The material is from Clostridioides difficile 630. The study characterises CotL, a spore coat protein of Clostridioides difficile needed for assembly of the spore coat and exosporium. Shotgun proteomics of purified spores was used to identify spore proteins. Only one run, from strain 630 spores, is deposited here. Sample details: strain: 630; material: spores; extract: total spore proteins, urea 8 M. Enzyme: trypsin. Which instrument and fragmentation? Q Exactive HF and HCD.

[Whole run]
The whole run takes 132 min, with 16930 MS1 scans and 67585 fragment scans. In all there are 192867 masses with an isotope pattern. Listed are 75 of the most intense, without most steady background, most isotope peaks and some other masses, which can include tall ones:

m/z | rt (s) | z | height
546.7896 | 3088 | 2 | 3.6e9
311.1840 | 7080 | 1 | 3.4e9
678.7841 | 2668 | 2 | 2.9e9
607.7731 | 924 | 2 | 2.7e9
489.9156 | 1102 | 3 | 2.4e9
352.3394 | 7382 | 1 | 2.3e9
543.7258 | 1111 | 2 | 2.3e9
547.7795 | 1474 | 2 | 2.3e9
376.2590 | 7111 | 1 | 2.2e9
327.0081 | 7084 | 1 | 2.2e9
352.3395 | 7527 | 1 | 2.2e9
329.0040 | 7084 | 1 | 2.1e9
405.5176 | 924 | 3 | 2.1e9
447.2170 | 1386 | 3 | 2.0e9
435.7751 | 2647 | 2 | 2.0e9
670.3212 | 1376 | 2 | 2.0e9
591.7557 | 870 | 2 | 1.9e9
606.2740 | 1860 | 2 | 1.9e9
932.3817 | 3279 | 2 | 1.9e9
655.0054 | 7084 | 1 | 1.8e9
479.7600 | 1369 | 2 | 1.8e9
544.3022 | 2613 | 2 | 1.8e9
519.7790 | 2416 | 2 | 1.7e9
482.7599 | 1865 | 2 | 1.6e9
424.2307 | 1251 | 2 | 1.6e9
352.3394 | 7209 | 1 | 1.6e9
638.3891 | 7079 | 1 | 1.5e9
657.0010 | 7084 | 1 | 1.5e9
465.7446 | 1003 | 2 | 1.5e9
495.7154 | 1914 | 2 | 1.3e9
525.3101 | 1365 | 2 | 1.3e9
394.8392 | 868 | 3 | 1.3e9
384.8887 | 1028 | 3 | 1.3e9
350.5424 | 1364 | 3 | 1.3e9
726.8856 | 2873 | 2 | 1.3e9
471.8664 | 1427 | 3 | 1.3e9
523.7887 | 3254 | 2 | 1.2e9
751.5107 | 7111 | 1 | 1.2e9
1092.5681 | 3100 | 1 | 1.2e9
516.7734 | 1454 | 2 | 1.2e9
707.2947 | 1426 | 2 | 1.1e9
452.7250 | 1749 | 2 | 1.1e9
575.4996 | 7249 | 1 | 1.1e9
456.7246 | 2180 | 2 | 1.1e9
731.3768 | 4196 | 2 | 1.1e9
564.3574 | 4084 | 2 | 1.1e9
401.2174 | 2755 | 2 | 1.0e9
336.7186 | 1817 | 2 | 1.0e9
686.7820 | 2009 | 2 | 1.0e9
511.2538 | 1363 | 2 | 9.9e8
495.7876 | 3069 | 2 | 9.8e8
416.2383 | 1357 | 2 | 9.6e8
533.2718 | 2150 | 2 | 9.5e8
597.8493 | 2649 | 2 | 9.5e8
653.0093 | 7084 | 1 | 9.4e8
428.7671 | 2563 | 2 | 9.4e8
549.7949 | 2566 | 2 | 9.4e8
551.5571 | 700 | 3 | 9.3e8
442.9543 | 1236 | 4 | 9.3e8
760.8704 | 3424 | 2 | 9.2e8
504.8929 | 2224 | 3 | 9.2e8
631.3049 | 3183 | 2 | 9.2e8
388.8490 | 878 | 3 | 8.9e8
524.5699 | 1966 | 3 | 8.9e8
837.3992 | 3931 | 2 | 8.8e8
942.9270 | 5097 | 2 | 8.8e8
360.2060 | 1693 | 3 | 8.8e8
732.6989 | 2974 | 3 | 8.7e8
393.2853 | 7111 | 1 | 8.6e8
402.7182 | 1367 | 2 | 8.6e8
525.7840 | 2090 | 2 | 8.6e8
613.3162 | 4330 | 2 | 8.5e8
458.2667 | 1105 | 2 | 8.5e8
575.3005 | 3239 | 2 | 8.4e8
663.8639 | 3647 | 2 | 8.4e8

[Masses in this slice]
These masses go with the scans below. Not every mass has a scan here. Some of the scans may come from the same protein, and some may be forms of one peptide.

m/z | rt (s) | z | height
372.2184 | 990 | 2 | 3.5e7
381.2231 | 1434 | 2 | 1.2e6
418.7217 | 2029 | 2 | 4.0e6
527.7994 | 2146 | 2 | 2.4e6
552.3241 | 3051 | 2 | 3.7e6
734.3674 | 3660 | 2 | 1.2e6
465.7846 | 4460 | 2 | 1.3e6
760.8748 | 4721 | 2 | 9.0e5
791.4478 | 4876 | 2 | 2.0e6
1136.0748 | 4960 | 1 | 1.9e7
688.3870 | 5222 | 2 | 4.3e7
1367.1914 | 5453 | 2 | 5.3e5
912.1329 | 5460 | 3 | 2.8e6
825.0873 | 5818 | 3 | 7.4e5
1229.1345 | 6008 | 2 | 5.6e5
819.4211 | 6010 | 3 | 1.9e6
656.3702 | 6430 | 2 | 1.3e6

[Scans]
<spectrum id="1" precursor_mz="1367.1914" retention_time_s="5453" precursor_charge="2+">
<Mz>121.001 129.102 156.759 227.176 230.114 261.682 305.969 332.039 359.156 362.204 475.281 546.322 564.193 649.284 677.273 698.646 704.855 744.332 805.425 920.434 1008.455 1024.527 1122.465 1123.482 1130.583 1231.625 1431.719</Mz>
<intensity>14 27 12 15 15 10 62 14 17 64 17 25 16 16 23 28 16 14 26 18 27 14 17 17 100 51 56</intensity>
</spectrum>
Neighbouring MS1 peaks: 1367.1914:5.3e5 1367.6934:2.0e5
Putative IDs:
  LITQETGMSVQIAETPLDC[Carbamidomethyl]VALGTGK with an M+1 precursor (more likely than not, 65%)
  LITQ[Deamidated]ETGMSVQIAETPLDC[Carbamidomethyl]VALGTGK (less likely, 10%)
  LITQETGMSVQ[Deamidated]IAETPLDC[Carbamidomethyl]VALGTGK (less likely, 10%)
Explained peaks for the leading candidate: {"y(4)": 362.20, "y(5) +L": 475.28, "y(6) +A": 546.32, "y(8) +C[Carbamidomethyl]V": 805.43, "y(9) +D": 920.43, "y(11) +PL": 1130.58, "y(12) +T": 1231.63, "y(14) +AE": 1431.72, "b(2) +LI": 227.18, "y(1)-H2O": 129.10, "internal TQ": 230.11, "internal TQE": 359.16}

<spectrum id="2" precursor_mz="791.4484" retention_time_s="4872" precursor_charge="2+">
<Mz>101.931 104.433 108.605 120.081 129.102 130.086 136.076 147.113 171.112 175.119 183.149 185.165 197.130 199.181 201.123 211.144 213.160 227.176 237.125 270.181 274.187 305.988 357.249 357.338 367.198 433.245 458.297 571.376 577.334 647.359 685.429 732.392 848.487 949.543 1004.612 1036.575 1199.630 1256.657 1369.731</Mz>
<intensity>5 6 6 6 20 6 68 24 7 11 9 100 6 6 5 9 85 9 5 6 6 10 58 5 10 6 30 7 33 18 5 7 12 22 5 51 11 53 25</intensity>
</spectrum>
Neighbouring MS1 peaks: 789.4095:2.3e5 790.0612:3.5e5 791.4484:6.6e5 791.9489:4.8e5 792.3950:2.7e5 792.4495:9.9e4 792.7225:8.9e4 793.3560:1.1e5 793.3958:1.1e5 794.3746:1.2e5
Putative IDs:
  VLLGYSTYNLTPIK (almost certain, 99%)
Explained peaks: {"y(1) +K": 147.11, "y(3) +PI": 357.25, "y(4) +T": 458.30, "y(5) +L": 571.38, "y(6) +N": 685.43, "y(7) +Y": 848.49, "y(8) +T": 949.54, "y(9) +S": 1036.58, "y(10) +Y": 1199.63, "y(11) +G": 1256.66, "y(12) +L": 1369.73, "b(2) +VL": 213.16, "y(1)-H2O": 129.10, "y(1)-NH3": 130.09, "a(2)": 185.17, "internal LG": 171.11, "internal PI-CO": 183.15, "internal LL-CO": 199.18, "internal PI": 211.14, "internal LL": 227.18, "imm(Y)": 136.08}

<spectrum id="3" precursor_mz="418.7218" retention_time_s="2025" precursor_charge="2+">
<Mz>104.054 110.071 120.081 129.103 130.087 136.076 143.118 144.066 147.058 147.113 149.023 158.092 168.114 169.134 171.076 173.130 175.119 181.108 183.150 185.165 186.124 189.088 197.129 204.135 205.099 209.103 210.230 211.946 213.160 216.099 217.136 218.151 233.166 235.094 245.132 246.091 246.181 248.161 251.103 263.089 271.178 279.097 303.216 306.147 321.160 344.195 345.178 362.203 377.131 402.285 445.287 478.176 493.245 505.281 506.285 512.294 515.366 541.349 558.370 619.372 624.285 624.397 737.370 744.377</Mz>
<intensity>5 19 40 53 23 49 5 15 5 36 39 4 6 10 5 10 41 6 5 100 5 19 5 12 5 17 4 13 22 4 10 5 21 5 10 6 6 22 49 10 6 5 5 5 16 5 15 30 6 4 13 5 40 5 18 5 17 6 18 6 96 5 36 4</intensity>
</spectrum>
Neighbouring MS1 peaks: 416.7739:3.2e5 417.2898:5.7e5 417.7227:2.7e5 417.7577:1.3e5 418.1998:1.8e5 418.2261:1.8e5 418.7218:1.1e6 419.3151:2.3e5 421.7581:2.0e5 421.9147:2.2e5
Putative IDs:
  VLMMNTK (almost certain, 99%)
Explained peaks: {"y(1) +K": 147.11, "y(2) +T": 248.16, "y(3) +N": 362.20, "y(4) +M": 493.25, "y(5) +M": 624.29, "y(6) +L": 737.37, "b(2) +VL": 213.16, "y(1)-H2O": 129.10, "y(1)-NH3": 130.09, "y(3)-H2O": 344.20, "y(3)-NH3": 345.18, "a(2)": 185.17, "internal MMN": 377.13, "internal MMNT": 478.18, "imm(M)": 104.05}

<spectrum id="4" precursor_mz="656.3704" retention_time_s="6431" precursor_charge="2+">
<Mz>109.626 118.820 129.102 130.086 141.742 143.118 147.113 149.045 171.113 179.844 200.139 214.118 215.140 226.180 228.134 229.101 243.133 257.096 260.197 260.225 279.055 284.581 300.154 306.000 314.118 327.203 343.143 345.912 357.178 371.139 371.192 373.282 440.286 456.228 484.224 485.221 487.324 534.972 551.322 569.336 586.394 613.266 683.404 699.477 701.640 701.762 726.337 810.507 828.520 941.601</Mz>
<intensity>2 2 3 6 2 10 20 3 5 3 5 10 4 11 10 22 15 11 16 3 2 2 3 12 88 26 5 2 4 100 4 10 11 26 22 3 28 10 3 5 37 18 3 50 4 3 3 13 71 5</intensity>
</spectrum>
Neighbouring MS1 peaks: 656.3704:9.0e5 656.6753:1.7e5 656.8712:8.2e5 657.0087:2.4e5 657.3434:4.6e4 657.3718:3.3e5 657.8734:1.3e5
Putative IDs:
  C[Pyro-carbamidomethyl]LGGLEIVNLLK (more likely than not, 75%)
  anything else (less likely, 25%)
Explained peaks: {"y(1) +K": 147.11, "y(2) +L": 260.20, "y(3) +L": 373.28, "y(4) +N": 487.32, "y(5) +V": 586.39, "y(6) +I": 699.48, "y(7) +E": 828.52, "y(8) +L": 941.60, "b(2) +C[Pyro-carbamidomethyl]L": 257.10, "b(3) +G": 314.12, "b(4) +G": 371.14, "b(5) +L": 484.22, "b(6) +E": 613.27, "y(1)-H2O": 129.10, "y(1)-NH3": 130.09, "y(7)-H2O": 810.51, "a(2)": 229.10, "a(4)": 343.14, "a(5)": 456.23, "internal LG-CO": 143.12, "internal LG": 171.11, "internal NL-CO": 200.14, "internal VN": 214.12, "internal LE-CO": 215.14, "internal NL": 228.13, "internal LE": 243.13, "internal GLE": 300.15, "internal IVN": 327.20, "internal GGLE": 357.18, "internal IVNL": 440.29}

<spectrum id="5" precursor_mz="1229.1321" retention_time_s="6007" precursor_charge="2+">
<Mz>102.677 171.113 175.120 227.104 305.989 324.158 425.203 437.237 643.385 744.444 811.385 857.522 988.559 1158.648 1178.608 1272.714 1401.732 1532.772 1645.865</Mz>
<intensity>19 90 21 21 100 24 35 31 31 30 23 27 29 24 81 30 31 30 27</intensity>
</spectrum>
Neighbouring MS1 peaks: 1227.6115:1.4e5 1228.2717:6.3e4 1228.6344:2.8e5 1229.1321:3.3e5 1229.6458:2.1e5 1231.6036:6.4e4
Putative IDs:
  TPPELASDIMENGIMLTGGGALLR with an M+1 precursor (highly likely, 90%)
Explained peaks: {"y(1) +R": 175.12, "y(7)": 643.39, "y(8) +T": 744.44, "y(9) +L": 857.52, "y(10) +M": 988.56, "y(12) +GI": 1158.65, "y(13) +N": 1272.71, "y(14) +E": 1401.73, "y(15) +M": 1532.77, "y(16) +I": 1645.87, "b(4)": 425.20, "b(8)": 811.39, "a(2)": 171.11, "internal PE": 227.10, "internal PPEL": 437.24}

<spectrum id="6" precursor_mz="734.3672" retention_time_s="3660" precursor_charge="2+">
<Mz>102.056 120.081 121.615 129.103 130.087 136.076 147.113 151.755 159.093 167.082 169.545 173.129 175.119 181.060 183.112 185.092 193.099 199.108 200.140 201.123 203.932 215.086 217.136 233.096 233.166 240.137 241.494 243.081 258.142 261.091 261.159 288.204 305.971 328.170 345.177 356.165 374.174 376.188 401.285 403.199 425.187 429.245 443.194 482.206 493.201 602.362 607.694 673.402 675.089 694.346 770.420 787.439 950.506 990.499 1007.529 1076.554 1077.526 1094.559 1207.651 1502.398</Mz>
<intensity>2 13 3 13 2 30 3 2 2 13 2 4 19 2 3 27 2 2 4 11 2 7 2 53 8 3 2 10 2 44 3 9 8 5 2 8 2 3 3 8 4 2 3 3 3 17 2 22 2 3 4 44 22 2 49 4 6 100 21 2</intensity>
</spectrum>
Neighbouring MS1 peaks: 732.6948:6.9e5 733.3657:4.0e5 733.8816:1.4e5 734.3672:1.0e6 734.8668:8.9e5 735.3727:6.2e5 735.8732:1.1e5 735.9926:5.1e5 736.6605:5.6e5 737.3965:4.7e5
Putative IDs:
  EMISGYNASNIIR (almost certain, 99%)
Explained peaks: {"y(1) +R": 175.12, "y(2) +I": 288.20, "y(3) +I": 401.29, "y(5) +SN": 602.36, "y(6) +A": 673.40, "y(7) +N": 787.44, "y(8) +Y": 950.51, "y(9) +G": 1007.53, "y(10) +S": 1094.56, "y(11) +I": 1207.65, "b(2) +EM": 261.09, "b(3) +I": 374.17, "y(7)-NH3": 770.42, "y(9)-NH3": 990.50, "y(10)-H2O": 1076.55, "y(10)-NH3": 1077.53, "b(2)-H2O": 243.08, "b(3)-H2O": 356.17, "b(4)-H2O": 443.19, "a(1)": 102.06, "a(2)": 233.10, "internal IS-CO": 173.13, "internal IS-H2O": 183.11, "internal IS": 201.12, "imm(Y)": 136.08}

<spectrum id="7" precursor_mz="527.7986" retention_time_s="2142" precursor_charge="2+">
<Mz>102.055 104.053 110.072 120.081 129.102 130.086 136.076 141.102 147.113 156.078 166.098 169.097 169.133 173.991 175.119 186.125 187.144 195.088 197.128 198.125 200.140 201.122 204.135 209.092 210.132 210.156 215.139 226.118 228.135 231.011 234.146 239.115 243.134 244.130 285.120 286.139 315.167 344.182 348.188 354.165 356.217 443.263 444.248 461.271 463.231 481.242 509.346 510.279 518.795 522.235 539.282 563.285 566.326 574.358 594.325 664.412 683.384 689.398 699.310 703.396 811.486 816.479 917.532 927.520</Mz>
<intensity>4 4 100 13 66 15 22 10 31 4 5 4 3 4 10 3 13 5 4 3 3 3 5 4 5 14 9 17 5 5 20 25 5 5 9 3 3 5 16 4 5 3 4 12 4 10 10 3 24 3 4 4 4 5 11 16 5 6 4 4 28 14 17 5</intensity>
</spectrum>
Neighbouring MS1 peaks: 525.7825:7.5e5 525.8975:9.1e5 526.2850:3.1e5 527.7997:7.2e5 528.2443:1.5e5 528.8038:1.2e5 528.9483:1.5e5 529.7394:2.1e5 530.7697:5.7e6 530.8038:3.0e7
Putative IDs:
  HTLEILNSK (almost certain, 99%)
Explained peaks: {"y(1) +K": 147.11, "y(2) +S": 234.15, "y(3) +N": 348.19, "y(4) +L": 461.27, "y(5) +I": 574.36, "y(6) +E": 703.40, "y(7) +L": 816.48, "y(8) +T": 917.53, "b(2) +HT": 239.12, "b(4) +LE": 481.24, "b(5) +I": 594.33, "y(1)-H2O": 129.10, "y(1)-NH3": 130.09, "y(4)-H2O": 443.26, "y(4)-NH3": 444.25, "b(4)-H2O": 463.23, "b(6)-H2O": 689.40, "parent-H2O 2+": 518.80, "internal TL-CO": 187.14, "internal TL-H2O": 197.13, "internal LN-CO": 200.14, "internal TL": 215.14, "internal LN": 228.14, "internal LE": 243.13, "internal LNS": 315.17, "internal TLE": 344.18, "internal LEI": 356.22, "imm(E)": 102.06, "imm(H)": 110.07}

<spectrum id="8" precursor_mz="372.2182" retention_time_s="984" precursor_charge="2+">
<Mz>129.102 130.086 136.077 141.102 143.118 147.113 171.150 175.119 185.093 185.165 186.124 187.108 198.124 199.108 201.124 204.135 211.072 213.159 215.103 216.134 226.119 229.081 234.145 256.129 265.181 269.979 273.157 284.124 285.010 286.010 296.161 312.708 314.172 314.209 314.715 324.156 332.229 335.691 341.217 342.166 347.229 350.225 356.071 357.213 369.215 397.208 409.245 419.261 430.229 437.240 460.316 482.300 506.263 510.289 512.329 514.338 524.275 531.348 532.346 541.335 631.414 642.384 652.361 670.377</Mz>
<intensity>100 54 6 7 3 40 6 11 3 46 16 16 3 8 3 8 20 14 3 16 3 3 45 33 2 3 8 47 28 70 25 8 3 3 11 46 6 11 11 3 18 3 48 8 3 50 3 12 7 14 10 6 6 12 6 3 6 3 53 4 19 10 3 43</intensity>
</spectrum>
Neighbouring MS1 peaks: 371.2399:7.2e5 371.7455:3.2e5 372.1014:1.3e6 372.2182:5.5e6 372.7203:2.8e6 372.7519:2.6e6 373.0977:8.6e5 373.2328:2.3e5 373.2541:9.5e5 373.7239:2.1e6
Putative IDs:
  TAE[Dehydrated]IISK (more likely than not, 75%)
  T[Dehydrated]AEIISK (less likely, 15%)
Explained peaks for the leading candidate: {"y(1) +K": 147.11, "y(2) +S": 234.15, "y(3) +I": 347.23, "y(4) +I": 460.32, "y(6) +AE[Dehydrated]": 642.38, "b(3) +TAE[Dehydrated]": 284.12, "b(4) +I": 397.21, "b(5) +I": 510.29, "y(1)-H2O": 129.10, "y(1)-NH3": 130.09, "y(2)-H2O": 216.13, "a(3)": 256.13, "a(4)": 369.22, "a(5)": 482.30, "internal AE[Dehydrated]I": 296.16, "internal IIS": 314.21, "internal AE[Dehydrated]II": 409.25}

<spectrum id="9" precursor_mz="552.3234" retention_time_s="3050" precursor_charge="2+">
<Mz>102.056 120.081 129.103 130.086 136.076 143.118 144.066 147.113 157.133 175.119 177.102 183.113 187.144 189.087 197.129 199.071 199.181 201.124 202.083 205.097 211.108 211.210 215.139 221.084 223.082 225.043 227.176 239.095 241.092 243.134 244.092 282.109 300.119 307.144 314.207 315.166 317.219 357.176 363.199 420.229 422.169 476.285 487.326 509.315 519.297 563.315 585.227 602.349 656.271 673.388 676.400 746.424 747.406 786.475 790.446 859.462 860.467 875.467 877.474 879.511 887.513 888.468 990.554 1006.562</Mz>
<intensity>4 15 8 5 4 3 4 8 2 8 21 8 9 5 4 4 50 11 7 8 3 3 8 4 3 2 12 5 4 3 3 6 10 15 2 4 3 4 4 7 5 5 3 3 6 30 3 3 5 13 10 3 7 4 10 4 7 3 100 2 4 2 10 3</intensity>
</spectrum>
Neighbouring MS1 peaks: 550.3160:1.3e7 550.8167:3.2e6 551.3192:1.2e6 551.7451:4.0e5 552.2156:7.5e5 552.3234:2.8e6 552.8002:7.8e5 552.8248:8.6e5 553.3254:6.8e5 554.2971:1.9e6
Putative IDs:
  IISNISLSTR (almost certain, 99%)
Explained peaks: {"y(1) +R": 175.12, "y(3) +ST": 363.20, "y(4) +L": 476.29, "y(5) +S": 563.32, "y(6) +I": 676.40, "y(7) +N": 790.45, "y(8) +S": 877.47, "y(9) +I": 990.55, "b(2) +II": 227.18, "b(3) +S": 314.21, "y(8)-H2O": 859.46, "a(2)": 199.18, "internal IS-H2O": 183.11, "internal ST": 189.09, "internal IS": 201.12, "internal SN": 202.08, "internal ISN": 315.17}
Looks chimeric with: EVENIVC[Carbamidomethyl]IK (2+), giving y(1) 147.11, y(3) 420.23, y(4) 519.30, y(6) 746.42, y(7) 875.47

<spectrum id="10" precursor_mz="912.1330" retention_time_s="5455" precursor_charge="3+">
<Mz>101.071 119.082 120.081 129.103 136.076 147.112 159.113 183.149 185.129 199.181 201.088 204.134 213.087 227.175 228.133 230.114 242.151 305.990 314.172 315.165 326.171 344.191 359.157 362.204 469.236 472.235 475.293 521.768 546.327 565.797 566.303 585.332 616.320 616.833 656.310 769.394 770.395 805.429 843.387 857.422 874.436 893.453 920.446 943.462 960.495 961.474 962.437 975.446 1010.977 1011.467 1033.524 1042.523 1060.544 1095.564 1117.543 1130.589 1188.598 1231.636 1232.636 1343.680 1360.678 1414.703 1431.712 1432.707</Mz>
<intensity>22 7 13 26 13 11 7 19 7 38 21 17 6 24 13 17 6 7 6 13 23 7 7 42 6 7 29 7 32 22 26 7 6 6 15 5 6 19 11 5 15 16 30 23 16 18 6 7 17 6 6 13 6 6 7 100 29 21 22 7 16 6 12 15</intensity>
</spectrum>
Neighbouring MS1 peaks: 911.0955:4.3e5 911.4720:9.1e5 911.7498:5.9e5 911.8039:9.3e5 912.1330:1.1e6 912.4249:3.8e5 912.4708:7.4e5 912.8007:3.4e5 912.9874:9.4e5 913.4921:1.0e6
Putative IDs:
  LITQETGMSVQIAETPLDC[Carbamidomethyl]VALGTGK with an M+2 precursor (almost certain, 99%)
Explained peaks: {"y(1) +K": 147.11, "y(2) +G": 204.13, "y(4) +GT": 362.20, "y(5) +L": 475.29, "y(6) +A": 546.33, "y(8) +C[Carbamidomethyl]V": 805.43, "y(9) +D": 920.45, "y(10) +L": 1033.52, "y(11) +P": 1130.59, "y(11) 2+": 565.80, "y(12) +T": 1231.64, "y(12) 2+": 616.32, "y(13) +E": 1360.68, "y(14) +A": 1431.71, "b(2) +LI": 227.18, "b(5) +TQE": 585.33, "b(8) +TGM": 874.44, "b(9) +S": 961.47, "b(10) +V": 1060.54, "b(11) +Q": 1188.60, "y(1)-H2O": 129.10, "y(4)-H2O": 344.19, "y(14)-NH3": 1414.70, "b(8)-NH3": 857.42, "b(9)-H2O": 943.46, "b(10)-H2O": 1042.52, "a(2)": 199.18, "internal IA": 185.13, "internal AE": 201.09, "internal VQ": 228.13, "internal TQ": 230.11, "internal QI": 242.15, "internal IAE": 314.17, "internal SVQ": 315.17, "internal PLD": 326.17, "internal TQE": 359.16, "internal PLDC[Carbamidomethyl]VA": 656.31, "imm(Q)": 101.07, "y(11) 2+ iso1": 566.30, "y(12) iso1": 1232.64, "y(14) iso1": 1432.71}

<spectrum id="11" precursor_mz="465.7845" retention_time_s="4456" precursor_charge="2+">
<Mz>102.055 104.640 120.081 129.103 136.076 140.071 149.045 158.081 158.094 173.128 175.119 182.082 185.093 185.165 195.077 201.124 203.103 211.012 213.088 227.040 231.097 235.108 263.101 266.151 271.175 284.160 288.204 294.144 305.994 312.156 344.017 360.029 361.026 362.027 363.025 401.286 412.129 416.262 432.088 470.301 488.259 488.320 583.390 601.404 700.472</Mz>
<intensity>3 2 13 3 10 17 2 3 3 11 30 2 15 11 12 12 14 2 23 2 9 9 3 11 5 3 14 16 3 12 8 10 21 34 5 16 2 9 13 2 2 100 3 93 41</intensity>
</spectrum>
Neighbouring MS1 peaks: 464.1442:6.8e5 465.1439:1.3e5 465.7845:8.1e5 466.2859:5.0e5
Putative IDs:
  ETVLSLLR (almost certain, 99%)
Explained peaks: {"y(1) +R": 175.12, "y(2) +L": 288.20, "y(3) +L": 401.29, "y(4) +S": 488.32, "y(5) +L": 601.40, "y(6) +V": 700.47, "b(2) +ET": 231.10, "y(1)-NH3": 158.09, "y(2)-NH3": 271.18, "y(5)-H2O": 583.39, "b(2)-H2O": 213.09, "b(3)-H2O": 312.16, "a(1)": 102.06, "a(2)": 203.10, "internal TV-CO": 173.13, "internal TV": 201.12}

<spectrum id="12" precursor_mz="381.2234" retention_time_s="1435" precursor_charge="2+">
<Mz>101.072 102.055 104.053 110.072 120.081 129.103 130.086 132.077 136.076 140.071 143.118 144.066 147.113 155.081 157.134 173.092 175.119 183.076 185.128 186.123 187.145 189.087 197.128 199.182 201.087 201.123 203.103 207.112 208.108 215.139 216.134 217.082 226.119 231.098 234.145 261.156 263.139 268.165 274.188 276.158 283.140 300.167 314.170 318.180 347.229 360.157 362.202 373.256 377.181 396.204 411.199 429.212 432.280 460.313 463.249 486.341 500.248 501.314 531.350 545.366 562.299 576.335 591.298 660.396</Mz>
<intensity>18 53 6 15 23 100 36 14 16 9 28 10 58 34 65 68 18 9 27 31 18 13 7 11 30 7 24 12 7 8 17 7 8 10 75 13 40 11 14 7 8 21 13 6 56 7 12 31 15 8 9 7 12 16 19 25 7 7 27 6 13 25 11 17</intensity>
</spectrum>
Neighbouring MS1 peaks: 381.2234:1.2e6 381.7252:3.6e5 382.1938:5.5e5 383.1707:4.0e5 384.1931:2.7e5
Putative IDs:
  TAEIISK (almost certain, 99%)
Explained peaks: {"y(1) +K": 147.11, "y(2) +S": 234.15, "y(3) +I": 347.23, "y(4) +I": 460.31, "y(6) +AE": 660.40, "b(2) +TA": 173.09, "y(1)-H2O": 129.10, "y(1)-NH3": 130.09, "y(2)-H2O": 216.13, "b(2)-H2O": 155.08, "internal AEI": 314.17, "imm(E)": 102.06}

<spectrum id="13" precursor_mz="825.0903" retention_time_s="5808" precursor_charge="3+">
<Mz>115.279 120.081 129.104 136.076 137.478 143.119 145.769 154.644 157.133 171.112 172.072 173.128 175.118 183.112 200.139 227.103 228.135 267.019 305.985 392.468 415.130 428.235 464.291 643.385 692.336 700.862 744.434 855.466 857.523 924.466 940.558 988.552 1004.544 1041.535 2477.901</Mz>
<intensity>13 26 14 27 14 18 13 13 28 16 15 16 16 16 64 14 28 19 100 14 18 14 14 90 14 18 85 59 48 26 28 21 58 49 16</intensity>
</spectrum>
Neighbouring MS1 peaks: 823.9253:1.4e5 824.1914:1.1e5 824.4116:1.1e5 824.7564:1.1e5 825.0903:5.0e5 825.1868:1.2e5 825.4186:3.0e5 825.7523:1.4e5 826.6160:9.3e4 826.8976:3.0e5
Putative IDs:
  TPPELASDIMENGIM[Oxidation]LTGGGALLR with an M+1 precursor (about even, 60%)
  TPPELASDIM[Oxidation]ENGIMLTGGGALLR with an M+1 precursor (less likely, 25%)
  anything else (less likely, 15%)
Explained peaks for the leading candidate: {"y(1) +R": 175.12, "y(7)": 643.39, "y(8) +T": 744.43, "y(9) +L": 857.52, "y(10) +M[Oxidation]": 1004.54, "b(9)": 924.47, "y(10)-CH4SO": 940.56, "y(14)-NH3 2+": 700.86, "a(2)": 171.11, "internal GGG": 172.07}

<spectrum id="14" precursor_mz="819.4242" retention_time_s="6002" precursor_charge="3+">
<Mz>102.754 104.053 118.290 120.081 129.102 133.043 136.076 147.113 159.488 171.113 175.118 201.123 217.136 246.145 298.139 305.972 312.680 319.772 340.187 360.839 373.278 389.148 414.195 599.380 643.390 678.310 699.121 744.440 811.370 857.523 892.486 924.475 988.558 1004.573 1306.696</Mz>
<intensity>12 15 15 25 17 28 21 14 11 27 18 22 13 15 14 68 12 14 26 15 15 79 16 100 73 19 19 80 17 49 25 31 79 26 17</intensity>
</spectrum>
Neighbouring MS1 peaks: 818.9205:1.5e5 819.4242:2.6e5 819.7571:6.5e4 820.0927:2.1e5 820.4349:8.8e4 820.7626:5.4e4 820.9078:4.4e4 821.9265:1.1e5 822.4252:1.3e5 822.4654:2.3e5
Putative IDs:
  TPPELASDIMENGIMLTGGGALLR (highly likely, 90%)
Explained peaks: {"y(1) +R": 175.12, "y(7)": 643.39, "y(8) +T": 744.44, "y(9) +L": 857.52, "y(10) +M": 988.56, "b(8)": 811.37, "b(9) +I": 924.48, "a(2)": 171.11, "internal PEL": 340.19, "imm(M)": 104.05}

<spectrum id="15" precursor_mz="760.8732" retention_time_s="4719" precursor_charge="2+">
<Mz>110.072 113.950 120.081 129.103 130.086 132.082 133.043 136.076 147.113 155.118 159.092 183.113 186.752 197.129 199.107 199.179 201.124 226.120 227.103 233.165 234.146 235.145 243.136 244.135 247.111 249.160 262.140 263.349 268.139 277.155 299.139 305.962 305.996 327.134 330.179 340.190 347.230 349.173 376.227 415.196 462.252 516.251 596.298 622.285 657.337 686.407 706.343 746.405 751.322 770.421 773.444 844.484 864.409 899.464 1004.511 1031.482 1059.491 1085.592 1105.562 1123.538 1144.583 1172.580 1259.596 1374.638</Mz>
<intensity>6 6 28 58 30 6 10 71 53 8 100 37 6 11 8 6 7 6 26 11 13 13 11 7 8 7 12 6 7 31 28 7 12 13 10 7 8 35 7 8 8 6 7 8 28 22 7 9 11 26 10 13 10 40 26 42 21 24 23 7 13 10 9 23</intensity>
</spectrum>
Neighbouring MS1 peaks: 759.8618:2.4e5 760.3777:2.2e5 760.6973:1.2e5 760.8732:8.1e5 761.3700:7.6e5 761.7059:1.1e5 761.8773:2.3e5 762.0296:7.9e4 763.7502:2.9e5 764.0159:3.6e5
Putative IDs:
  [Gln->pyro-Glu]-QREFLLEC[Carbamidomethyl]LSDK (almost certain, 99%)
Explained peaks: {"y(1) +K": 147.11, "y(2) +D": 262.14, "y(3) +S": 349.17, "y(4) +L": 462.25, "y(5) +C[Carbamidomethyl]": 622.29, "y(6) +E": 751.32, "y(7) +L": 864.41, "b(2) +[Gln->pyro-Glu]-QR": 268.14, "b(5) +EFL": 657.34, "b(6) +L": 770.42, "b(7) +E": 899.46, "b(8) +C[Carbamidomethyl]": 1059.49, "b(9) +L": 1172.58, "b(10) +S": 1259.60, "b(11) +D": 1374.64, "y(1)-H2O": 129.10, "y(1)-NH3": 130.09, "a(9)": 1144.58, "internal LLEC[Carbamidomethyl]": 516.25, "imm(F)": 120.08, "imm(C(cam))": 133.04}

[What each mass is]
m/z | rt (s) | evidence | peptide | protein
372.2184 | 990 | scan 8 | TAE[Dehydrated]IISK (site uncertain) | a variant or close relative of DUF4132 domain-containing protein (Q18D80)
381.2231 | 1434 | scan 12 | TAEIISK | a variant or close relative of DUF4132 domain-containing protein (Q18D80)
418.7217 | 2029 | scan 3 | VLMMNTK | mreB2
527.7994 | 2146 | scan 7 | HTLEILNSK | DUF4132 domain-containing protein (Q18D80)
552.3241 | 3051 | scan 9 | IISNISLSTR | DUF4132 domain-containing protein (Q18D80)
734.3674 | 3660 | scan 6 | EMISGYNASNIIR | DUF4132 domain-containing protein (Q18D80)
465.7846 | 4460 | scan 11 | ETVLSLLR | DUF4132 domain-containing protein (Q18D80)
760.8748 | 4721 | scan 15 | [Gln->pyro-Glu]-QREFLLEC[Carbamidomethyl]LSDK | DUF4132 domain-containing protein (Q18D80)
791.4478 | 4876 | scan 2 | VLLGYSTYNLTPIK | DUF4132 domain-containing protein (Q18D80)
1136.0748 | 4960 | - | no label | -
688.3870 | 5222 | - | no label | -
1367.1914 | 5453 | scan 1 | LITQETGMSVQIAETPLDC[Carbamidomethyl]VALGTGK with an M+1 precursor (uncertain) | mreB2
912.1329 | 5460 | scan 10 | LITQETGMSVQIAETPLDC[Carbamidomethyl]VALGTGK with an M+2 precursor | mreB2
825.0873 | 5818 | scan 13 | TPPELASDIMENGIM[Oxidation]LTGGGALLR with an M+1 precursor (site uncertain) | mreB2
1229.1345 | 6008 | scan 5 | TPPELASDIMENGIMLTGGGALLR with an M+1 precursor | mreB2
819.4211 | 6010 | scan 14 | TPPELASDIMENGIMLTGGGALLR | mreB2
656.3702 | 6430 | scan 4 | C[Pyro-carbamidomethyl]LGGLEIVNLLK (uncertain) | DUF4132 domain-containing protein (Q18D80), if the peptide is right

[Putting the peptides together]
- Scans 1, 3, 5, 10, 13 and 14: 3 peptides of Cell shape-determining protein MreB (mreB2, Q18B05). These scans cover residues 282-305, 310-335 and 346-352 of its 353 residues.
- Scans 2, 6, 7, 8, 9, 11, 12 and 15: 7 peptides of DUF4132 domain-containing protein (CD630_03400, Q18D80) or of its close relatives. Scan 4 may belong here too.